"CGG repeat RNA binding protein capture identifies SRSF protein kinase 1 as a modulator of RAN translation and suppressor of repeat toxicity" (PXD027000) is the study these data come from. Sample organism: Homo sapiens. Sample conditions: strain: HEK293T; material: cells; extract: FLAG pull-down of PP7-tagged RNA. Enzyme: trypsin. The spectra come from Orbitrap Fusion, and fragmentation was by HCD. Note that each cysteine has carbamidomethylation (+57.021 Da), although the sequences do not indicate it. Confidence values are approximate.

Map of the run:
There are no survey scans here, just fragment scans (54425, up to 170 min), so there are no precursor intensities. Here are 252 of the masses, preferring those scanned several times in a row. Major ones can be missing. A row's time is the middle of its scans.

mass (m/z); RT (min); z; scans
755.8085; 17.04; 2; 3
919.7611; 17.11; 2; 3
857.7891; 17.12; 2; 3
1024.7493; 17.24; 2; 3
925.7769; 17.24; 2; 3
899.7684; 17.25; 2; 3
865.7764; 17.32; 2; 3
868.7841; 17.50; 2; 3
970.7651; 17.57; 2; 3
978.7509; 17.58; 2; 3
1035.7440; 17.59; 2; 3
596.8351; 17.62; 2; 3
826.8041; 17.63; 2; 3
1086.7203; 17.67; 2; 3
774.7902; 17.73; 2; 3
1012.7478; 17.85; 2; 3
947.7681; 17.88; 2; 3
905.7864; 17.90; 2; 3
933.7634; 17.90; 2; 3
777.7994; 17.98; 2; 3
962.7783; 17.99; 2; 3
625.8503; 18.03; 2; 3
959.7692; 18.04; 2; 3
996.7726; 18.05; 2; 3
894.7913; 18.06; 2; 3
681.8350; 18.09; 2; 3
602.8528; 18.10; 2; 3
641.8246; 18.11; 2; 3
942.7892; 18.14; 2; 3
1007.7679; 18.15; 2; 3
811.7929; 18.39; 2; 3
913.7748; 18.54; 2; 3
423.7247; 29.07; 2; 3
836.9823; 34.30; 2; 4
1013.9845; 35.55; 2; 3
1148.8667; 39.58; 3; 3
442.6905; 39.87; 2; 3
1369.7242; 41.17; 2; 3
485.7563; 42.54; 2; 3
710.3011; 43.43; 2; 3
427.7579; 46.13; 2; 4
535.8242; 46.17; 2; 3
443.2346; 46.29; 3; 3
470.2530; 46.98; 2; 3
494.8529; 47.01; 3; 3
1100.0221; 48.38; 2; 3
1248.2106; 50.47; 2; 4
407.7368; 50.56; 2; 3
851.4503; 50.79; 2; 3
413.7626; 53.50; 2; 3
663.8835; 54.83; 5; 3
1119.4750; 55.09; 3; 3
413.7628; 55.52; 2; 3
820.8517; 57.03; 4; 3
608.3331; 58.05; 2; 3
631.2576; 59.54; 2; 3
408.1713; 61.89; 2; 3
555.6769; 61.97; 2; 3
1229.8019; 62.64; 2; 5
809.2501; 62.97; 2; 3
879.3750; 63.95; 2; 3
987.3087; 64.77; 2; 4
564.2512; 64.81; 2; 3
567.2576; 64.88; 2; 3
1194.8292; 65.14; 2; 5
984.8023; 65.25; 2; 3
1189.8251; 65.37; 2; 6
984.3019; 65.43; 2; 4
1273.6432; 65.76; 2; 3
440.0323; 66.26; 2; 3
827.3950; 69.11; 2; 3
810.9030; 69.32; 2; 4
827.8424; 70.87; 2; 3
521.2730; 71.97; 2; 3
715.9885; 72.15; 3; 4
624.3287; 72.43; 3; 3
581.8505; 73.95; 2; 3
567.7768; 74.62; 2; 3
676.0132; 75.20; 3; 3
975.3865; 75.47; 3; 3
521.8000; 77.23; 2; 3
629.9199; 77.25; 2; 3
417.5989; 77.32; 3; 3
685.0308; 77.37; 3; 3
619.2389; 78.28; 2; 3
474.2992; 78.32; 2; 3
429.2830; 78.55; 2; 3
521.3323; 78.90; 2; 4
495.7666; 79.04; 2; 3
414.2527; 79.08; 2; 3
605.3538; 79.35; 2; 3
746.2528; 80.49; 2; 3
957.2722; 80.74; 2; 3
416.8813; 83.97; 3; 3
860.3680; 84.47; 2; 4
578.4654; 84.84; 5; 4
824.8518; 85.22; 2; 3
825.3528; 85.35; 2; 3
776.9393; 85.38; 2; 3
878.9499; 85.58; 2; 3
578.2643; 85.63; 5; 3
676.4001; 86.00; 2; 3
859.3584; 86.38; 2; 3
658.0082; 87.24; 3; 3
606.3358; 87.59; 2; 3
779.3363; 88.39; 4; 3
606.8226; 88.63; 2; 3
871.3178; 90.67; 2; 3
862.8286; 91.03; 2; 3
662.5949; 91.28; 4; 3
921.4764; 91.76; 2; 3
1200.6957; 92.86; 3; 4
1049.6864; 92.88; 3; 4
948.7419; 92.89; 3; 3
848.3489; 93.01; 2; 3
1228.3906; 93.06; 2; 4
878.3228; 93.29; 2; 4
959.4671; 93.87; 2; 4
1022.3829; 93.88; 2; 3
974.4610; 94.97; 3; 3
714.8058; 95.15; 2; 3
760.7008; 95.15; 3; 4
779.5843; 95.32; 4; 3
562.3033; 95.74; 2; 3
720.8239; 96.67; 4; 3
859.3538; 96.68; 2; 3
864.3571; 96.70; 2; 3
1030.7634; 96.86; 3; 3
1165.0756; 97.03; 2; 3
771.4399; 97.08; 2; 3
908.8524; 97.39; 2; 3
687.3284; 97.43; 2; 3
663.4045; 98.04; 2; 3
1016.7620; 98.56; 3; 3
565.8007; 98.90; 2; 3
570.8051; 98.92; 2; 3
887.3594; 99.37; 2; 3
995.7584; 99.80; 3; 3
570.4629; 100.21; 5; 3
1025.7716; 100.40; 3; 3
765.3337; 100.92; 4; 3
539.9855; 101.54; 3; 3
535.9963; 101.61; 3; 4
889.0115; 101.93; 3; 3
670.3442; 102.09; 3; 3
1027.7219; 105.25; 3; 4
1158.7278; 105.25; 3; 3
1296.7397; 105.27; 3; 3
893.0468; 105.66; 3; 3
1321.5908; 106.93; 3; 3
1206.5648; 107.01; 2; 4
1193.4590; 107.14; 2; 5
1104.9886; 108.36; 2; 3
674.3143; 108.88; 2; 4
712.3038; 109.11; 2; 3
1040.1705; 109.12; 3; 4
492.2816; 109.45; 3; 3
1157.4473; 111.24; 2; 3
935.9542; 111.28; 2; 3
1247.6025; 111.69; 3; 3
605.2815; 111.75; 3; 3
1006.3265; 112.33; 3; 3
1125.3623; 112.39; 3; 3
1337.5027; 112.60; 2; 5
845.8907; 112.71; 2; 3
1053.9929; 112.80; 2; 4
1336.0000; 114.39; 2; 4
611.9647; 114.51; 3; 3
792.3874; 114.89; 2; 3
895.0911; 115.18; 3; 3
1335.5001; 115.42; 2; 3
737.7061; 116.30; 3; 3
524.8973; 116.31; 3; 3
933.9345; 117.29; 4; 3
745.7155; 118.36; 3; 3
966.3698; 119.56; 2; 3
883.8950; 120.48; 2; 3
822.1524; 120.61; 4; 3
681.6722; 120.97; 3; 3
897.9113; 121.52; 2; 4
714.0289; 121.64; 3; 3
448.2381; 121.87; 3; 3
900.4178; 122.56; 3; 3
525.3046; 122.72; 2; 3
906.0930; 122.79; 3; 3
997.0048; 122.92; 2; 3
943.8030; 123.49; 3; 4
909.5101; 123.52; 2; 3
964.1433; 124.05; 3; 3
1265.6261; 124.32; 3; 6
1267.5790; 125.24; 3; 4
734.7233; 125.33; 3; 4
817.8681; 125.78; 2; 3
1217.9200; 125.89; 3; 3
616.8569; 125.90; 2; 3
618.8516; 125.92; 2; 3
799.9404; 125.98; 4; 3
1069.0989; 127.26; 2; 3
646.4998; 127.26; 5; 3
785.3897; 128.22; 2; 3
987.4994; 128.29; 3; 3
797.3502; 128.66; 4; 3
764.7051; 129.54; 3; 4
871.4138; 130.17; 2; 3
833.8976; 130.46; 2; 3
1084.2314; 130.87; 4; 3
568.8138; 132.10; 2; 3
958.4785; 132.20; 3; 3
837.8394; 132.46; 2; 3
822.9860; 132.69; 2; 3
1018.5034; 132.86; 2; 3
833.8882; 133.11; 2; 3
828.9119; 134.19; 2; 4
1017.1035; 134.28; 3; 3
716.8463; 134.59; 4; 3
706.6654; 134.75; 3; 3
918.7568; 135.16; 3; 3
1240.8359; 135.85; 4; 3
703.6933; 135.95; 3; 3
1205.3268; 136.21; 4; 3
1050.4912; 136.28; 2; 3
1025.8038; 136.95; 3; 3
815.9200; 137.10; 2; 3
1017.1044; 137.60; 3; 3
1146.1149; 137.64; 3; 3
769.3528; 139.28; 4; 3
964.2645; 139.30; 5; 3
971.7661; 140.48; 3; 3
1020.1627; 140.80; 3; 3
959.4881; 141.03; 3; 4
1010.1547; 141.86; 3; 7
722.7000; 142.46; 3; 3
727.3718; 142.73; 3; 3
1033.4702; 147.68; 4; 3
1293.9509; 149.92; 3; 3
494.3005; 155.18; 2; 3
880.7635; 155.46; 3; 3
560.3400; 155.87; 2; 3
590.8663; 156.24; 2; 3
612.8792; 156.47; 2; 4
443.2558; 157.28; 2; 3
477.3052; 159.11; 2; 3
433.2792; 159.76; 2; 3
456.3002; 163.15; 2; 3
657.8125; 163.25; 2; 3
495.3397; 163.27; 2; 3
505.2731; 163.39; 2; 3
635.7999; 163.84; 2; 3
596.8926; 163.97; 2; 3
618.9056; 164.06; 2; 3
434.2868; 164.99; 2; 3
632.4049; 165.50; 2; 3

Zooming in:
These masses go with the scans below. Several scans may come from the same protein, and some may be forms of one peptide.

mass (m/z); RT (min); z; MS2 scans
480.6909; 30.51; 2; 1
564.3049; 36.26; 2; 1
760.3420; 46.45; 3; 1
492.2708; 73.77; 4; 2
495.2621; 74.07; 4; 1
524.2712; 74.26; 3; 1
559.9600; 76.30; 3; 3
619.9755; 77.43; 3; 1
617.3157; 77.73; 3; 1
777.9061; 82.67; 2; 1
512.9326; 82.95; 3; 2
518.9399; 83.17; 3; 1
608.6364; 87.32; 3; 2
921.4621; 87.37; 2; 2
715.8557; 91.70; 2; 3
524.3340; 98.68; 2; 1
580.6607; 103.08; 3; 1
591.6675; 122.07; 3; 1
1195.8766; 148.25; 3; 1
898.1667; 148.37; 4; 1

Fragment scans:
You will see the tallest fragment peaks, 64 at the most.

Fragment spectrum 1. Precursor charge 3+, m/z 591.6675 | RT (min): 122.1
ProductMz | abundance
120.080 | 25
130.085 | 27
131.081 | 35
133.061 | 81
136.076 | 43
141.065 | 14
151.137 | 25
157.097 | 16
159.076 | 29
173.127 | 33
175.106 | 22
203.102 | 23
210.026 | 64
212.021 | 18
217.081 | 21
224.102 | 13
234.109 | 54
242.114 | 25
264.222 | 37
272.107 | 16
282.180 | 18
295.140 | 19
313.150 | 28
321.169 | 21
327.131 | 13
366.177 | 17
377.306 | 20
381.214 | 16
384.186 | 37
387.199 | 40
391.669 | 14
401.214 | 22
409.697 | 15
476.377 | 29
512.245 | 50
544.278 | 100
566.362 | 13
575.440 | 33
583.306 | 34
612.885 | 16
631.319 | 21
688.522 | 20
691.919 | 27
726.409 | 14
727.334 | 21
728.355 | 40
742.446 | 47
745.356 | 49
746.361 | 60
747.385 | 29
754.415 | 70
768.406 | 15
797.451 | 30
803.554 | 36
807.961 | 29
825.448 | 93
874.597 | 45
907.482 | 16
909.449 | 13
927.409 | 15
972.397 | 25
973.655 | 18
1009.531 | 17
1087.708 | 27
Leading candidate: GTMTTGHNVADLVVILK(+4) - almost certain
Marked peaks: 151.14 is y1, 264.22 is y2, 377.31 is y3, 476.38 is y4, 575.44 is y5, 688.52 is y6, 803.55 is y7, 874.60 is y8, 973.66 is y9, 1087.71 is y10, 612.89 is y11++, 691.92 is y13++, 742.45 is y14++, 807.96 is y15++, 159.08 is b2, 141.07 is b2-H2O, 272.11 is b3-H2O, 391.67 is b8-H2O++, 131.08 is a2

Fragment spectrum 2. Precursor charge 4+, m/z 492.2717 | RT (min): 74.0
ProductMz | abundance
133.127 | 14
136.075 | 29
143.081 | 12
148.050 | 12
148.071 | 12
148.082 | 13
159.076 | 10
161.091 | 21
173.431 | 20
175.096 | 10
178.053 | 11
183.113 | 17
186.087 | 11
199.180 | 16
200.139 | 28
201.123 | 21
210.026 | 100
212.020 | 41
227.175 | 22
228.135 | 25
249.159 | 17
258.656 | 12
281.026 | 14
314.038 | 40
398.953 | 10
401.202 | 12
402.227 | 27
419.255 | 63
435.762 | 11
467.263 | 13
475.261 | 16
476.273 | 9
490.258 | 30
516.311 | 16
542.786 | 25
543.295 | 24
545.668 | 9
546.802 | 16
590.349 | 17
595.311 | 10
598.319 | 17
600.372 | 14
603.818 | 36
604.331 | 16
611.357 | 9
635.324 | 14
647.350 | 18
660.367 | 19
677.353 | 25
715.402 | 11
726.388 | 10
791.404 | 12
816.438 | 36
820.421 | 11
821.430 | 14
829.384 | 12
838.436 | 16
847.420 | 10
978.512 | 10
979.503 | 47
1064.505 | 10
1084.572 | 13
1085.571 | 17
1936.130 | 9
Leading candidate: K(+4)TGQPMINLYTDR(+6)ETGK(+4) - almost certain
Marked peaks: 600.37 is y5, 715.40 is y6, 816.44 is y7, 979.50 is y8, 490.26 is y8++, 546.80 is y9++, 603.82 is y10++, 660.37 is y11++, 838.44 is y14++, 419.26 is b4, 516.31 is b5, 258.66 is b5++, 647.35 is b6, 133.13 is y1-H2O, 595.31 is y10-NH3++, 402.23 is b4-NH3, 201.12 is b4-H2O++, 820.42 is b14-H2O++, 136.08 is immonium Y

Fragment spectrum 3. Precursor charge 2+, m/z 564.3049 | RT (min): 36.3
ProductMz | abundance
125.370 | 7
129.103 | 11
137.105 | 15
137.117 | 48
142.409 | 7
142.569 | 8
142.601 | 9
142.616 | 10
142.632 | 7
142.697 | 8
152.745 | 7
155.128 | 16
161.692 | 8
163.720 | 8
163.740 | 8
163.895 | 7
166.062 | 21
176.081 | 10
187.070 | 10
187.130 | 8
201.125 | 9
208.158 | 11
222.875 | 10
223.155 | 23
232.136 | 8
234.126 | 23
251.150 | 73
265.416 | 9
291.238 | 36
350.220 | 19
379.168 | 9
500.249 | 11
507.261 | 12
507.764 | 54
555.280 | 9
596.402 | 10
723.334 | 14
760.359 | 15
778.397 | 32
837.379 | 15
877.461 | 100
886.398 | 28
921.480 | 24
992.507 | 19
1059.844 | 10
Leading candidate: LHVENEDK(+8)K(+8) - almost certain
Marked peaks: 155.13 is y1, 291.24 is y2, 778.40 is y6, 877.46 is y7, 507.76 is y8++, 251.15 is b2, 350.22 is b3, 837.38 is b7, 137.12 is y1-H2O, 223.16 is a2

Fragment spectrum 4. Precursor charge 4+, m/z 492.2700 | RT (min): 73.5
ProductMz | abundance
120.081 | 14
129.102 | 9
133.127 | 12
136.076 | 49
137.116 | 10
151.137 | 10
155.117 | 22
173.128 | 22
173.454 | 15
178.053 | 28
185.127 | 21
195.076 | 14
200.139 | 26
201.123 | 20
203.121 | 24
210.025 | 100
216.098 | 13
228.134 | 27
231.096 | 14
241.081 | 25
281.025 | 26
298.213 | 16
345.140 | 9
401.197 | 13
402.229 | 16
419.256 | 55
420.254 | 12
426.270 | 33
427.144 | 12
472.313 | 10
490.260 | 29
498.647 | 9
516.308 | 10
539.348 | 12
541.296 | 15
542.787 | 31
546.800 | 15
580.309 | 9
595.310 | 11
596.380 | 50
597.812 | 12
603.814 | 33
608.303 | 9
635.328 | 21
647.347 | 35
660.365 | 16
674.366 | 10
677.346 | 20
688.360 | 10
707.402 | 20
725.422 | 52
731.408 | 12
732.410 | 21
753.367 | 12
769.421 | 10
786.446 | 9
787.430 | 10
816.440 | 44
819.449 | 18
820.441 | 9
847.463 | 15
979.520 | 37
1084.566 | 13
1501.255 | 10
Same precursor as scan 2. Shared peaks include that scan's b5, b6, y7, y8, y8++, y9++, y10++ and y11++.
Leading candidate: K(+4)TGQPMINLYTDR(+6)ETGK(+4) - almost certain
Marked peaks: 151.14 is y1, 816.44 is y7, 979.52 is y8, 490.26 is y8++, 546.80 is y9++, 603.81 is y10++, 660.37 is y11++, 419.26 is b4, 516.31 is b5, 647.35 is b6, 133.13 is y1-H2O, 595.31 is y10-NH3++, 402.23 is b4-NH3, 201.12 is b4-H2O++, 820.44 is b14-H2O++, 136.08 is immonium Y

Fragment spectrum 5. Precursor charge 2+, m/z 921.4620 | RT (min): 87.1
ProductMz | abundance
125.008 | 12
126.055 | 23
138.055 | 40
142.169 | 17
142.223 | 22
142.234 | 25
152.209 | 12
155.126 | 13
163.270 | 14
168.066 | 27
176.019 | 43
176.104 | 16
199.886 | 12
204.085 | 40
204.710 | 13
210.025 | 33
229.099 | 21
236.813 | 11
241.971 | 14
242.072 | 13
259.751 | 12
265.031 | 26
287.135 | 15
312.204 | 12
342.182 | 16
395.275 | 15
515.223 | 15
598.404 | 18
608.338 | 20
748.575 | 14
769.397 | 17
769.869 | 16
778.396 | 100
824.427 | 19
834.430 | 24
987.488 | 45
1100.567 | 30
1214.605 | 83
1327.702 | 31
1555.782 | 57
Leading candidate: TGQPMINLYTDR(+10)ETGK(+8) - almost certain
Marked peaks: 155.13 is y1, 608.34 is y5, 824.43 is y7, 987.49 is y8, 1100.57 is y9, 1214.61 is y10, 1327.70 is y11, 1555.78 is y13, 778.40 is y13++, 287.14 is b3, 515.22 is b5, 769.40 is y13-H2O++, 229.10 is internal-PM, 342.18 is internal-PMI

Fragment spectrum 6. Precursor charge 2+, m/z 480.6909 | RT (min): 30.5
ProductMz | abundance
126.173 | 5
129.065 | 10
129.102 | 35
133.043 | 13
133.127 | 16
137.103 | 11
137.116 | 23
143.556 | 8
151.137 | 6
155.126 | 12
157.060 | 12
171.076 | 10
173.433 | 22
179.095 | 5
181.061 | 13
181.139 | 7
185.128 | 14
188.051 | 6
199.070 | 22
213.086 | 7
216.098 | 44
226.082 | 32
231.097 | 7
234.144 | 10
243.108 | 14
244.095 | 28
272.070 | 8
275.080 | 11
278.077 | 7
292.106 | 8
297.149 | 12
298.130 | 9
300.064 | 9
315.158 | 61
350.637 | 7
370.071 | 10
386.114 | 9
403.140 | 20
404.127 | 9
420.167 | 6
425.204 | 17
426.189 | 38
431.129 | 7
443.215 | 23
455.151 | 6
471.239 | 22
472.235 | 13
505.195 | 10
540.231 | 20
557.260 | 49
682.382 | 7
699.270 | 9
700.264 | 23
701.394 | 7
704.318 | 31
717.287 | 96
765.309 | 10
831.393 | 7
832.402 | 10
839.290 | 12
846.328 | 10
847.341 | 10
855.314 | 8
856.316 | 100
Leading candidate: NECNQCK(+8) - almost certain
Marked peaks: 155.13 is y1, 315.16 is y2, 443.22 is y3, 557.26 is y4, 717.29 is y5, 846.33 is y6, 244.10 is b2, 404.13 is b3, 137.12 is y1-H2O, 297.15 is y2-H2O, 298.13 is y2-NH3, 425.20 is y3-H2O, 426.19 is y3-NH3, 540.23 is y4-NH3, 700.26 is y5-NH3, 350.64 is y5-NH3++, 226.08 is b2-H2O, 386.11 is b3-H2O, 216.10 is a2, 243.11 is internal-NQ, 275.08 is internal-CN, 403.14 is internal-CNQ, 133.04 is immonium C(cam)

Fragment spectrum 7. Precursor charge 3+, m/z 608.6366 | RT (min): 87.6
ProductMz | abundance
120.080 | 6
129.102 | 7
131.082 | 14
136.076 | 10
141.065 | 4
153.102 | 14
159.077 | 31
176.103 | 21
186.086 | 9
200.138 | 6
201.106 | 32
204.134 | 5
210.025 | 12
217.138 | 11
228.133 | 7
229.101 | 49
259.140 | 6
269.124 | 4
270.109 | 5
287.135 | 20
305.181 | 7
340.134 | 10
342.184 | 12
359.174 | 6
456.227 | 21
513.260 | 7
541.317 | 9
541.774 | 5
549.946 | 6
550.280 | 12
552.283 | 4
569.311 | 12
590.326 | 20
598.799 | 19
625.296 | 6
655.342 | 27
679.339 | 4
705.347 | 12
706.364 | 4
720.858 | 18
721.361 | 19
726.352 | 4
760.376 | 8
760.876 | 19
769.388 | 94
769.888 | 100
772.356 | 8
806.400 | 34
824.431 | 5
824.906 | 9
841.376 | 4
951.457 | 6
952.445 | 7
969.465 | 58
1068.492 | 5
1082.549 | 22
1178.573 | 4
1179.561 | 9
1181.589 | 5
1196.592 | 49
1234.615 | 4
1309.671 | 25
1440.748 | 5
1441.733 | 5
Against scan 5, this peptide measures about 18.02 Da lighter. Recurring here: that scan's b3. Shifted by that mass: that scan's y5 to 590.33, y7 to 806.40, y8 to 969.47, y9 to 1082.55, y10 to 1196.59.
Leading candidate: TGQPMINLYTDRETGK - almost certain
Marked peaks: 204.13 is y2, 305.18 is y3, 590.33 is y5, 705.35 is y6, 806.40 is y7, 969.47 is y8, 1082.55 is y9, 541.77 is y9++, 1196.59 is y10, 598.80 is y10++, 1309.67 is y11, 655.34 is y11++, 720.86 is y12++, 769.39 is y13++, 513.26 is y13+++, 159.08 is b2, 287.14 is b3, 129.10 is y1-H2O, 951.46 is y8-H2O, 952.45 is y8-NH3, 1178.57 is y10-H2O, 1179.56 is y10-NH3, 760.88 is y13-NH3++, 824.91 is y14-NH3++, 141.07 is b2-H2O, 269.12 is b3-H2O, 270.11 is b3-NH3, 131.08 is a2, 259.14 is a3, 186.09 is internal-GQ, 200.14 is internal-IN-CO, 201.11 is internal-PM-CO, 228.13 is internal-IN, 229.10 is internal-PM, 342.18 is internal-PMI, 359.17 is internal-MIN, 456.23 is internal-PMIN, 569.31 is internal-PMINL, 136.08 is immonium Y, 721.36 is y12++ M+1, 769.89 is y13++ M+1

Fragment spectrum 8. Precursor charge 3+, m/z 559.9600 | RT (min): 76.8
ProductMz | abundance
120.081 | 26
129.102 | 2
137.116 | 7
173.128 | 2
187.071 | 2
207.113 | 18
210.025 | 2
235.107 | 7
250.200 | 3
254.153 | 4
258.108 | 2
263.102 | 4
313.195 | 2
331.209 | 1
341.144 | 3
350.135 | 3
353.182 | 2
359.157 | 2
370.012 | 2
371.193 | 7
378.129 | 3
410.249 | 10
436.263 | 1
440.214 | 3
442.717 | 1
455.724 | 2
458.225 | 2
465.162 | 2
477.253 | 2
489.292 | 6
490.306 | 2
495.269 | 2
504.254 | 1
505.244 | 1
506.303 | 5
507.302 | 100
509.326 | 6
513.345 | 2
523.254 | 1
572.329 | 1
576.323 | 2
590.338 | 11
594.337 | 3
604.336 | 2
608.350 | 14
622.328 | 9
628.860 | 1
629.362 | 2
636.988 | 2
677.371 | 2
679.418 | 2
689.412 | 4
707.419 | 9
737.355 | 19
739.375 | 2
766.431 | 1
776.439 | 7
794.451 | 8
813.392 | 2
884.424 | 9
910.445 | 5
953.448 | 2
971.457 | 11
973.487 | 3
Leading candidate: LK(+8)GEATVSFDDPPSAK(+8) - almost certain
Marked peaks: 313.20 is y3, 410.25 is y4, 622.33 is y6, 737.36 is y7, 884.42 is y8, 442.72 is y8++, 971.46 is y9, 250.20 is b2, 436.26 is b4, 507.30 is b5, 254.15 is b5++, 608.35 is b6, 707.42 is b7, 794.45 is b8, 137.12 is y1-H2O, 953.45 is y9-H2O, 489.29 is b5-H2O, 590.34 is b6-H2O, 689.41 is b7-H2O, 776.44 is b8-H2O, 679.42 is a7, 187.07 is internal-GE, 207.11 is internal-SF-CO, 235.11 is internal-SF, 258.11 is internal-GEA, 263.10 is internal-FD, 350.14 is internal-SFD, 353.18 is internal-PPSA, 359.16 is internal-GEAT, 378.13 is internal-FDD, 465.16 is internal-SFDD, 120.08 is immonium F

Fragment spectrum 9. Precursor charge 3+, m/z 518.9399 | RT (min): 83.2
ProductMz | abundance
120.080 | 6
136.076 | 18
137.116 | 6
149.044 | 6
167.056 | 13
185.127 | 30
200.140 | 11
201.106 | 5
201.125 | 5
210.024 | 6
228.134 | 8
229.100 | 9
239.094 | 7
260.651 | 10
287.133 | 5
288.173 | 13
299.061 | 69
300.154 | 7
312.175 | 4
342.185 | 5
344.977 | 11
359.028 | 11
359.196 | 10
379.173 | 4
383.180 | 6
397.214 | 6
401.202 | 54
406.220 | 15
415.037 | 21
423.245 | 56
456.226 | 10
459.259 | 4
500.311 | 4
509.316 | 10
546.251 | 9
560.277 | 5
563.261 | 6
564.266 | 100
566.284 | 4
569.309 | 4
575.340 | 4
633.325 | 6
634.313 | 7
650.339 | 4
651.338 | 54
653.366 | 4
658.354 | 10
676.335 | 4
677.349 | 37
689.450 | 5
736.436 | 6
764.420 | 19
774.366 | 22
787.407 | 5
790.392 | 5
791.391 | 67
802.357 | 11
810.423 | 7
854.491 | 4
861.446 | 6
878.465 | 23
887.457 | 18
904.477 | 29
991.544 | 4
Leading candidate: K(+8)TGQPMINLYTDR(+10) - almost certain
Marked peaks: 185.13 is y1, 300.15 is y2, 401.20 is y3, 201.11 is y3++, 564.27 is y4, 677.35 is y5, 791.39 is y6, 904.48 is y7, 423.25 is b4, 260.65 is b5++, 651.34 is b6, 764.42 is b7, 878.47 is b8, 991.54 is b9, 546.25 is y4-H2O, 774.37 is y6-NH3, 887.46 is y7-NH3, 406.22 is b4-NH3, 633.33 is b6-H2O, 634.31 is b6-NH3, 861.45 is b8-NH3, 200.14 is internal-IN-CO, 228.13 is internal-IN, 229.10 is internal-PM, 287.13 is internal-TGQ, 342.19 is internal-PMI, 456.23 is internal-PMIN, 569.31 is internal-PMINL, 136.08 is immonium Y

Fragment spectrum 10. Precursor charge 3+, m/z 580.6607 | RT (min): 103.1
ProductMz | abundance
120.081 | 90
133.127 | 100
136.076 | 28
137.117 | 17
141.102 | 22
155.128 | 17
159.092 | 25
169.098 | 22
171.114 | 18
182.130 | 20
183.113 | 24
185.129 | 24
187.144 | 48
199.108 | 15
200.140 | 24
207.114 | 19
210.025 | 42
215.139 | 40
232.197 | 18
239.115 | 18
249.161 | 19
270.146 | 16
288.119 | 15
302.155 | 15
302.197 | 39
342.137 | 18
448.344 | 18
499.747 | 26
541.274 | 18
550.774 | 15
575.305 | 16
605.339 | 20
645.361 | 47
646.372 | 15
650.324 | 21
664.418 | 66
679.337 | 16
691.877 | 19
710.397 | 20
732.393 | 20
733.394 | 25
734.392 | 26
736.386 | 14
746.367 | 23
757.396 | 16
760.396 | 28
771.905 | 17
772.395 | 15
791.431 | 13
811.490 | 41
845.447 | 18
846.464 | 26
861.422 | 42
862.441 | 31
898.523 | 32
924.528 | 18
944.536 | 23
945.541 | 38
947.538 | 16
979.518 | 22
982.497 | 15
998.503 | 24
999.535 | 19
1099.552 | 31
Leading candidate: VK(+4)PAPDETSFSEALLK(+4) - more likely than not
Marked peaks: 448.34 is y4, 664.42 is y6, 811.49 is y7, 898.52 is y8, 232.20 is b2, 133.13 is y1-H2O, 120.08 is immonium F

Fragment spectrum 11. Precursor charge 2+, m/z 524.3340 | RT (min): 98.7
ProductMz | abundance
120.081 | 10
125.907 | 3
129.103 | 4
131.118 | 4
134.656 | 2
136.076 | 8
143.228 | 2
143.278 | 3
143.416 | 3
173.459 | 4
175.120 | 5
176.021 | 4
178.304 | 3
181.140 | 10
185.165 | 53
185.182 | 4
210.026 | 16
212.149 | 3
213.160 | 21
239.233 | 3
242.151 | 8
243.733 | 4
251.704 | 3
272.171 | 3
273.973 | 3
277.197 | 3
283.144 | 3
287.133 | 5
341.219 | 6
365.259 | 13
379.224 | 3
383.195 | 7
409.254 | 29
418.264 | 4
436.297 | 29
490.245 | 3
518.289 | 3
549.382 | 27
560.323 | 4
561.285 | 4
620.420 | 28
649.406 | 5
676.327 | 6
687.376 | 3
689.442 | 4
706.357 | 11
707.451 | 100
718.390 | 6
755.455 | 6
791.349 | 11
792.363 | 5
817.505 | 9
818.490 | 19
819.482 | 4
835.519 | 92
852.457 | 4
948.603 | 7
Leading candidate: VLQSALAAIR(+6) - almost certain
Marked peaks: 181.14 is y1, 365.26 is y3, 436.30 is y4, 549.38 is y5, 620.42 is y6, 707.45 is y7, 835.52 is y8, 418.26 is y8++, 948.60 is y9, 213.16 is b2, 341.22 is b3, 277.20 is y2-NH3, 689.44 is y7-H2O, 817.51 is y8-H2O, 818.49 is y8-NH3, 409.25 is y8-H2O++, 185.17 is a2, 242.15 is internal-LQ

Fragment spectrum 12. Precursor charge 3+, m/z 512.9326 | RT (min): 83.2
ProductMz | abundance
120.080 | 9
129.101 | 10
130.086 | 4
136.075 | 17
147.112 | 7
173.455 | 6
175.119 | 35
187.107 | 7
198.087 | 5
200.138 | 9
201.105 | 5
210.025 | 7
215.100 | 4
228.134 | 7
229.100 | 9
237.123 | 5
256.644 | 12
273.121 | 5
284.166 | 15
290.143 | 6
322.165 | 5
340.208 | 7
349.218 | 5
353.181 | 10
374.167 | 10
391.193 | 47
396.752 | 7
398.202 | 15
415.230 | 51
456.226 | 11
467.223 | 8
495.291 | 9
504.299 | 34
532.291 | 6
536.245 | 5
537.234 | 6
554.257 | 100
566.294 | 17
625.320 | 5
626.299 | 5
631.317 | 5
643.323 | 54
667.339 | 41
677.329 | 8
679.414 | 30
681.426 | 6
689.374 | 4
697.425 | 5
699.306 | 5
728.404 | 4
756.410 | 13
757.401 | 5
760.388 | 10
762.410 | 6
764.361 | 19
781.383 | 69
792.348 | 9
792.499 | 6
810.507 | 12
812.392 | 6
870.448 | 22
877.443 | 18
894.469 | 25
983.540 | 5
Leading candidate: KTGQPMINLYTDR - almost certain
Marked peaks: 175.12 is y1, 290.14 is y2, 391.19 is y3, 554.26 is y4, 667.34 is y5, 781.38 is y6, 894.47 is y7, 415.23 is b4, 256.64 is b5++, 643.32 is b6, 322.17 is b6++, 756.41 is b7, 870.45 is b8, 983.54 is b9, 273.12 is y2-NH3, 374.17 is y3-NH3, 536.25 is y4-H2O, 537.23 is y4-NH3, 764.36 is y6-NH3, 877.44 is y7-NH3, 398.20 is b4-NH3, 625.32 is b6-H2O, 626.30 is b6-NH3, 200.14 is internal-IN-CO, 201.11 is internal-PM-CO, 228.13 is internal-IN, 229.10 is internal-PM, 456.23 is internal-PMIN, 136.08 is immonium Y

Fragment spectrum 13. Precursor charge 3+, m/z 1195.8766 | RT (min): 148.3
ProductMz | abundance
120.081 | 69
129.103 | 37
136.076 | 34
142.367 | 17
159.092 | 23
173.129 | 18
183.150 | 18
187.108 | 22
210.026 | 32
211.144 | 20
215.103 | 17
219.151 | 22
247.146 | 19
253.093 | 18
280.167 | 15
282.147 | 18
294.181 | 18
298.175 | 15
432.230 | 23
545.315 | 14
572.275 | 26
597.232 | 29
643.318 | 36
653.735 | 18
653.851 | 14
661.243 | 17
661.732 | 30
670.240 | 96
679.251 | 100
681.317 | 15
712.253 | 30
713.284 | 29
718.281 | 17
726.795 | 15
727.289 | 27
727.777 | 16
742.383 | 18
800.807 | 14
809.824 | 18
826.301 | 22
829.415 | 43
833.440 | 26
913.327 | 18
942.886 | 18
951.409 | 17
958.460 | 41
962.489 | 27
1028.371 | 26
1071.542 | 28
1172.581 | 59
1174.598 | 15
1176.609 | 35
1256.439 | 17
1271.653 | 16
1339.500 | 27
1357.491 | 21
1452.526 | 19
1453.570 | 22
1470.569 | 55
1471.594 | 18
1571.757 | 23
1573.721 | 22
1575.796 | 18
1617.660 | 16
Leading candidate: HDSEQDNSDNNTIFVQGLGENVTIESVADYFK - almost certain
Marked peaks: 294.18 is y2, 572.28 is y4, 643.32 is y5, 742.38 is y6, 829.42 is y7, 958.46 is y8, 1071.54 is y9, 1172.58 is y10, 1271.65 is y11, 1571.76 is y14, 253.09 is b2, 597.23 is b5, 712.25 is b6, 826.30 is b7, 913.33 is b8, 1028.37 is b9, 1256.44 is b11, 1357.49 is b12, 679.25 is b12++, 1470.57 is b13, 1617.66 is b14, 951.41 is b17++, 129.10 is y1-H2O, 1339.50 is b12-H2O, 670.24 is b12-H2O++, 1453.57 is b13-NH3, 726.80 is b13-H2O++, 727.29 is b13-NH3++, 800.81 is b14-NH3++, 942.89 is b17-NH3++, 187.11 is internal-SV, 219.15 is internal-FV-CO, 247.15 is internal-FV, 120.08 is immonium F, 136.08 is immonium Y

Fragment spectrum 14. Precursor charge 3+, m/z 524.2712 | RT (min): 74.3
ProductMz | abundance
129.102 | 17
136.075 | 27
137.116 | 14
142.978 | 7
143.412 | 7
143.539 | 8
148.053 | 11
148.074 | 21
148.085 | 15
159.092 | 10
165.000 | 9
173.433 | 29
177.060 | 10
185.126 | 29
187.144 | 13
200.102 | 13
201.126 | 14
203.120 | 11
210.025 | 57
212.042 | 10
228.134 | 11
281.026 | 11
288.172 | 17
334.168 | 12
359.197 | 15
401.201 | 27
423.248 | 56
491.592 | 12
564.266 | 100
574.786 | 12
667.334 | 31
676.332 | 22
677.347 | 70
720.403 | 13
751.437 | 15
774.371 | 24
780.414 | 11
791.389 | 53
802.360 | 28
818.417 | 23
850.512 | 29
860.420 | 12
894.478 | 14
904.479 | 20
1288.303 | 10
Relative to scan 9, the neutral mass is about 15.99 Da heavier. Recurring here: scan 9's b4, y1, y3, y4, y5, y6 and y7. Moved by the same mass: scan 9's b6 to 667.33, b7 to 780.41.
Leading candidate: K(+8)TGQPM(ox)INLYTDR(+10) - highly likely
Marked peaks: 185.13 is y1, 401.20 is y3, 564.27 is y4, 677.35 is y5, 791.39 is y6, 904.48 is y7, 574.79 is y9++, 423.25 is b4, 667.33 is b6, 334.17 is b6++, 780.41 is b7, 774.37 is y6-NH3, 203.12 is b4-H2O++, 228.13 is internal-IN, 136.08 is immonium Y

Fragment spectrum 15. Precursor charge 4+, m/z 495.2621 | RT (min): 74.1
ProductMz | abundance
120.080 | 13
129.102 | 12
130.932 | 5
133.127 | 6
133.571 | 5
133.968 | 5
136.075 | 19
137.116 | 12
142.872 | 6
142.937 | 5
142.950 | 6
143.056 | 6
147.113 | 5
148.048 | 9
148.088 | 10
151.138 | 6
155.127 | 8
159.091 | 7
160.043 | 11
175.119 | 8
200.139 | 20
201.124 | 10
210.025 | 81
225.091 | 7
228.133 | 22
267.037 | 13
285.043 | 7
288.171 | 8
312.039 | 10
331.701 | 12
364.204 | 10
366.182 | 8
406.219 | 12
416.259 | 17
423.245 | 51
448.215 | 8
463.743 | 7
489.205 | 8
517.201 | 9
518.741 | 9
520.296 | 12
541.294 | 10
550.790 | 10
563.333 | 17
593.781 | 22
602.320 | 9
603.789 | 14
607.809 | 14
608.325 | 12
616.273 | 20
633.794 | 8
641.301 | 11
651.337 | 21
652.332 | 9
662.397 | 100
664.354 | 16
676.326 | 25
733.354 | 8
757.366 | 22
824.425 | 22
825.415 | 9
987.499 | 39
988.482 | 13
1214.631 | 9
Relative to scan 5, the neutral mass is about 136.11 Da heavier. Recurring here: scan 5's y1, y7, y8 and y10. Moved by the same mass: that scan's b3 to 423.25 (b4 here), b5 to 651.34 (b6 here).
Leading candidate: K(+8)TGQPMINLYTDR(+10)ETGK(+8) - almost certain
Marked peaks: 155.13 is y1, 824.43 is y7, 987.50 is y8, 550.79 is y9++, 1214.63 is y10, 607.81 is y10++, 664.35 is y11++, 423.25 is b4, 520.30 is b5, 651.34 is b6, 137.12 is y1-H2O, 406.22 is b4-NH3, 136.08 is immonium Y

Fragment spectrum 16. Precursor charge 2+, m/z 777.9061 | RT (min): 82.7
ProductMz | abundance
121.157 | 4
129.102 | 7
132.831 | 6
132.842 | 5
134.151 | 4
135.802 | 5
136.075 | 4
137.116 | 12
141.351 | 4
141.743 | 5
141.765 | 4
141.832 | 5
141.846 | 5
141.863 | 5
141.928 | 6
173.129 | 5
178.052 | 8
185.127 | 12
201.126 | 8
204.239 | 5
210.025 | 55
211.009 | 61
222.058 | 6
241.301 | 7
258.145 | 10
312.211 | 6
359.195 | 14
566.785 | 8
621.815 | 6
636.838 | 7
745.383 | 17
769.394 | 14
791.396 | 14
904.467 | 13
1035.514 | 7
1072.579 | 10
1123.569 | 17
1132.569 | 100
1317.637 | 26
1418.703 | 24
Same neutral mass as scan 9, at another charge. Recurring here: that scan's y1, y6 and y7.
Leading candidate: K(+8)TGQPMINLYTDR(+10) - almost certain
Marked peaks: 185.13 is y1, 791.40 is y6, 904.47 is y7, 1035.51 is y8, 1132.57 is y9, 566.79 is y9++, 1317.64 is y11, 1418.70 is y12, 621.82 is y10-H2O++, 769.39 is precursor-NH3++, 136.08 is immonium Y

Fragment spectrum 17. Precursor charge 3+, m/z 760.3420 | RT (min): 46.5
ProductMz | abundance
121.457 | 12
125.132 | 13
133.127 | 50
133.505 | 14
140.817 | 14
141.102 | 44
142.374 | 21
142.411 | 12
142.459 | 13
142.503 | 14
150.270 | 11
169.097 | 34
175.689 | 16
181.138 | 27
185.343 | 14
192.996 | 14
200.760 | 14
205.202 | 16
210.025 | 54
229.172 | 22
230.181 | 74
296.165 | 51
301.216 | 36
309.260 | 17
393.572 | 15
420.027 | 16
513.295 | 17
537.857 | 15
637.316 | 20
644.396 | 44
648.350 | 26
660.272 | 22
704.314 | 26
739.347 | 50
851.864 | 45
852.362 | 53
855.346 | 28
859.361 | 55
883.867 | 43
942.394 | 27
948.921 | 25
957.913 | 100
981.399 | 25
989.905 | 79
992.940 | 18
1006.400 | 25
Leading candidate: APK(+4)PDGPGGGPGGSHM(ox)GGNYGDDR(+6) - highly likely
Marked peaks: 181.14 is y1, 296.17 is y2, 859.36 is y8, 1006.40 is y9, 855.35 is y18++, 883.87 is y19++, 989.91 is y21++, 660.27 is y21+++, 704.31 is y22+++, 169.10 is b2, 301.22 is b3, 513.30 is b5, 637.32 is b15++, 739.35 is b17++, 942.39 is y9-CH4SO, 851.86 is y19-CH4SO++, 981.40 is y21-NH3++, 141.10 is a2, 852.36 is y19-CH4SO++ M+1

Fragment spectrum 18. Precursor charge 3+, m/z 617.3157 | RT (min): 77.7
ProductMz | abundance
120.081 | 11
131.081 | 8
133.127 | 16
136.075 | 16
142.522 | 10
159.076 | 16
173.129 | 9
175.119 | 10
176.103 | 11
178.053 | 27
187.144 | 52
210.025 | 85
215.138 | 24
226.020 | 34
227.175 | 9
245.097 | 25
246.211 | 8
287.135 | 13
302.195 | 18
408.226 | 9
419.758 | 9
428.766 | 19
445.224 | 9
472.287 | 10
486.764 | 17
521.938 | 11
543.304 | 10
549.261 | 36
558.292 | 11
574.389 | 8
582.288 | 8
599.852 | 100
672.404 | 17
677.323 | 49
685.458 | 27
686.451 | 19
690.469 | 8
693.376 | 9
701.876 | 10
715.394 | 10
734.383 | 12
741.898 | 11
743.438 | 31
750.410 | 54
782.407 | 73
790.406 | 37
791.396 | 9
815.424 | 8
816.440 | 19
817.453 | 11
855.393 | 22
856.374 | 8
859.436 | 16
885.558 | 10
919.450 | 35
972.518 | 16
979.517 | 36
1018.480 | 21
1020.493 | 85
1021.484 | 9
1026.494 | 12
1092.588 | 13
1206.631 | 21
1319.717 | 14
Against scan 2, this peptide measures about 116.13 Da lighter. Recurring here: scan 2's y6, y7 and y8.
Leading candidate: TGQPM(ox)INLYTDR(+6)ETGK(+4) - highly likely
Marked peaks: 715.39 is y6, 816.44 is y7, 979.52 is y8, 1092.59 is y9, 1206.63 is y10, 1319.72 is y11, 782.41 is y13++, 521.94 is y13+++, 159.08 is b2, 287.14 is b3, 133.13 is y1-H2O, 750.41 is y13-CH4SO++, 131.08 is a2, 136.08 is immonium Y

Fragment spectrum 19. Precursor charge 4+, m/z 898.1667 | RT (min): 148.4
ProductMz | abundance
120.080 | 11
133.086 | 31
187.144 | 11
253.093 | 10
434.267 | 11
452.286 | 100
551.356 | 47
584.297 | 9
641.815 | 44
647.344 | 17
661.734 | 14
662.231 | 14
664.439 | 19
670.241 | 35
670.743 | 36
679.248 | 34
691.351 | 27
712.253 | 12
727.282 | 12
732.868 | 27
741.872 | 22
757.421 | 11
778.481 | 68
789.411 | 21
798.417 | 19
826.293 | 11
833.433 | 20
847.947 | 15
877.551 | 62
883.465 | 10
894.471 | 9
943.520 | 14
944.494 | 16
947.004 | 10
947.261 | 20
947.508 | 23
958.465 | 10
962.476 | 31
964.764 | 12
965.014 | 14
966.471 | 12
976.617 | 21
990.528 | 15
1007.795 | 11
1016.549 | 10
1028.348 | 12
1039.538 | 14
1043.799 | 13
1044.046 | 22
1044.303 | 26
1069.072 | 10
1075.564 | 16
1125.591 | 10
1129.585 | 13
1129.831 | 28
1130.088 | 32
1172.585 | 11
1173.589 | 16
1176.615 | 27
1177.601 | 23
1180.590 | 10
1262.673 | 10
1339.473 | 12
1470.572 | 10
Against scan 13, this peptide measures about 4.03 Da heavier. The peaks in common include that scan's b2, b6, b7, b12++ and b13. Moved by the same mass: scan 13's y7 to 833.43, y8 to 962.48, y9 to 1075.56, y10 to 1176.62.
Leading candidate: HDSEQDNSDNNTIFVQGLGENVTIESVADYFK(+4) - highly likely
Marked peaks: 833.43 is y7, 962.48 is y8, 1075.56 is y9, 1176.62 is y10, 253.09 is b2, 712.25 is b6, 826.29 is b7, 1028.35 is b9, 679.25 is b12++, 1470.57 is b13, 1339.47 is b12-H2O, 670.24 is b12-H2O++, 727.28 is b13-NH3++, 120.08 is immonium F, 670.74 is b12-H2O++ M+1

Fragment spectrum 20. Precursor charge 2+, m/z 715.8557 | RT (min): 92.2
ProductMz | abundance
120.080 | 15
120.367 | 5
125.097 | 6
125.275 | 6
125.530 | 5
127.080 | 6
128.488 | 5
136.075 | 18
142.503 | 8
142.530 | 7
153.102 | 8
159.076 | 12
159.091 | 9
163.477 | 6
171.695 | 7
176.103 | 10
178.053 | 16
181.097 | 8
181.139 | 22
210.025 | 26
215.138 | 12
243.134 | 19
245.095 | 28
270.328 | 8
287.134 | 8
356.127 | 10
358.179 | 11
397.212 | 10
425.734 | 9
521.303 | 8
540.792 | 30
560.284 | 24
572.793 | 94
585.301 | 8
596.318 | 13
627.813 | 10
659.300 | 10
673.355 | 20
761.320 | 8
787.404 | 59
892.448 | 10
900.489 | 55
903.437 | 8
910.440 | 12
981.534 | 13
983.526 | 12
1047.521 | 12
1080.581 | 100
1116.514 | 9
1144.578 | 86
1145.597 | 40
Relative to scan 18, this peptide measures about 419.23 Da lighter. Shared peaks include that scan's b2 and b3. Moved by the same mass: scan 18's y7 to 397.21 (y3 here), y8 to 560.28 (y4 here), y9 to 673.36 (y5 here), y10 to 787.40 (y6 here), y11 to 900.49 (y7 here).
Leading candidate: TGQPM(ox)INLYTDR(+6) - almost certain
Marked peaks: 181.14 is y1, 397.21 is y3, 560.28 is y4, 673.36 is y5, 787.40 is y6, 900.49 is y7, 1047.52 is y8, 1144.58 is y9, 572.79 is y9++, 159.08 is b2, 287.13 is b3, 983.53 is y8-CH4SO, 1080.58 is y9-CH4SO, 540.79 is y9-CH4SO++, 627.81 is y10-H2O++, 245.10 is internal-PM(ox), 358.18 is internal-PM(ox)I, 136.08 is immonium Y

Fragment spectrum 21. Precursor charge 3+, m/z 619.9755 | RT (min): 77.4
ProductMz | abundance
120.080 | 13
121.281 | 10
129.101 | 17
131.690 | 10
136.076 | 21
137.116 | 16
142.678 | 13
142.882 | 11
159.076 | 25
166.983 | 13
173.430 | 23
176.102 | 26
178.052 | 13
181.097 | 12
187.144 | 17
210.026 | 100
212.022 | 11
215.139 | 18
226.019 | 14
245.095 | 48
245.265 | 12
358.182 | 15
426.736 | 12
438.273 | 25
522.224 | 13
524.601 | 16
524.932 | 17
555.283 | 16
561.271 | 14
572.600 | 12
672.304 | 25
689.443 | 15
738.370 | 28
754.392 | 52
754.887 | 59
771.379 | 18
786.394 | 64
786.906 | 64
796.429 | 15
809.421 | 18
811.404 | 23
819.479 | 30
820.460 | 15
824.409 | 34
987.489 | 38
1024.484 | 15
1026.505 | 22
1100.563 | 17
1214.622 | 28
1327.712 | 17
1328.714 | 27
Against scan 5, the neutral mass is about 16.00 Da heavier. The peaks in common include that scan's y7, y8, y9, y10 and y11. Shifted by that mass, divided by the ion's charge: scan 5's y13++ to 786.39.
Leading candidate: TGQPM(ox)INLYTDR(+10)ETGK(+8) - highly likely
Marked peaks: 824.41 is y7, 987.49 is y8, 1100.56 is y9, 1214.62 is y10, 1327.71 is y11, 786.39 is y13++, 524.60 is y13+++, 159.08 is b2, 137.12 is y1-H2O, 754.39 is y13-CH4SO++, 358.18 is internal-PM(ox)I, 136.08 is immonium Y, 524.93 is y13+++ M+1, 1328.71 is y11 M+1

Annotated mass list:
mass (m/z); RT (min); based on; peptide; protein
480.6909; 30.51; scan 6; NECNQCK(+8); FUS
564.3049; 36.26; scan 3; LHVENEDK(+8)K(+8); ARCN1
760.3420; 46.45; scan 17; APK(+4)PDGPGGGPGGSHM(ox)GGNYGDDR(+6); FUS
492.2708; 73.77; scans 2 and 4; K(+4)TGQPMINLYTDR(+6)ETGK(+4); FUS
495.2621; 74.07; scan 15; K(+8)TGQPMINLYTDR(+10)ETGK(+8); FUS
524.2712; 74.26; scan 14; K(+8)TGQPM(ox)INLYTDR(+10); FUS
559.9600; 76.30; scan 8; LK(+8)GEATVSFDDPPSAK(+8); FUS
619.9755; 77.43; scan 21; TGQPM(ox)INLYTDR(+10)ETGK(+8); FUS
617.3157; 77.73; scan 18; TGQPM(ox)INLYTDR(+6)ETGK(+4); FUS
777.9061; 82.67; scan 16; K(+8)TGQPMINLYTDR(+10); FUS
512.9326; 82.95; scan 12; KTGQPMINLYTDR; FUS
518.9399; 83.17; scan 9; K(+8)TGQPMINLYTDR(+10); FUS
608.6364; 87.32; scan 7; TGQPMINLYTDRETGK; FUS
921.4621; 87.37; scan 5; TGQPMINLYTDR(+10)ETGK(+8); FUS
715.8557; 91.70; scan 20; TGQPM(ox)INLYTDR(+6); FUS
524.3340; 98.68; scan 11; VLQSALAAIR(+6); ILF2
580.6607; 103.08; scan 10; VK(+4)PAPDETSFSEALLK(+4) (uncertain); ILF2, if the peptide is right
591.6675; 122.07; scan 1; GTMTTGHNVADLVVILK(+4); ILF2
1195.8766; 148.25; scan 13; HDSEQDNSDNNTIFVQGLGENVTIESVADYFK; FUS
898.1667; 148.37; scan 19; HDSEQDNSDNNTIFVQGLGENVTIESVADYFK(+4); FUS

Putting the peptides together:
- Scans 1 and 11: 2 peptides of Interleukin enhancer-binding factor 2 (ILF2, Q12905). These scans cover residues 111-127 and 197-206 of its 390 residues. Scan 10 may belong here too.
- Scans 2, 4, 5, 6, 7, 8, 9, 12, 13, 14, 15, 16, 17, 18, 19, 20 and 21: 8 peptides of RNA-binding protein FUS (FUS, P35637). These scans cover residues 275-306, 316-348 and 442-472 of its 526 residues.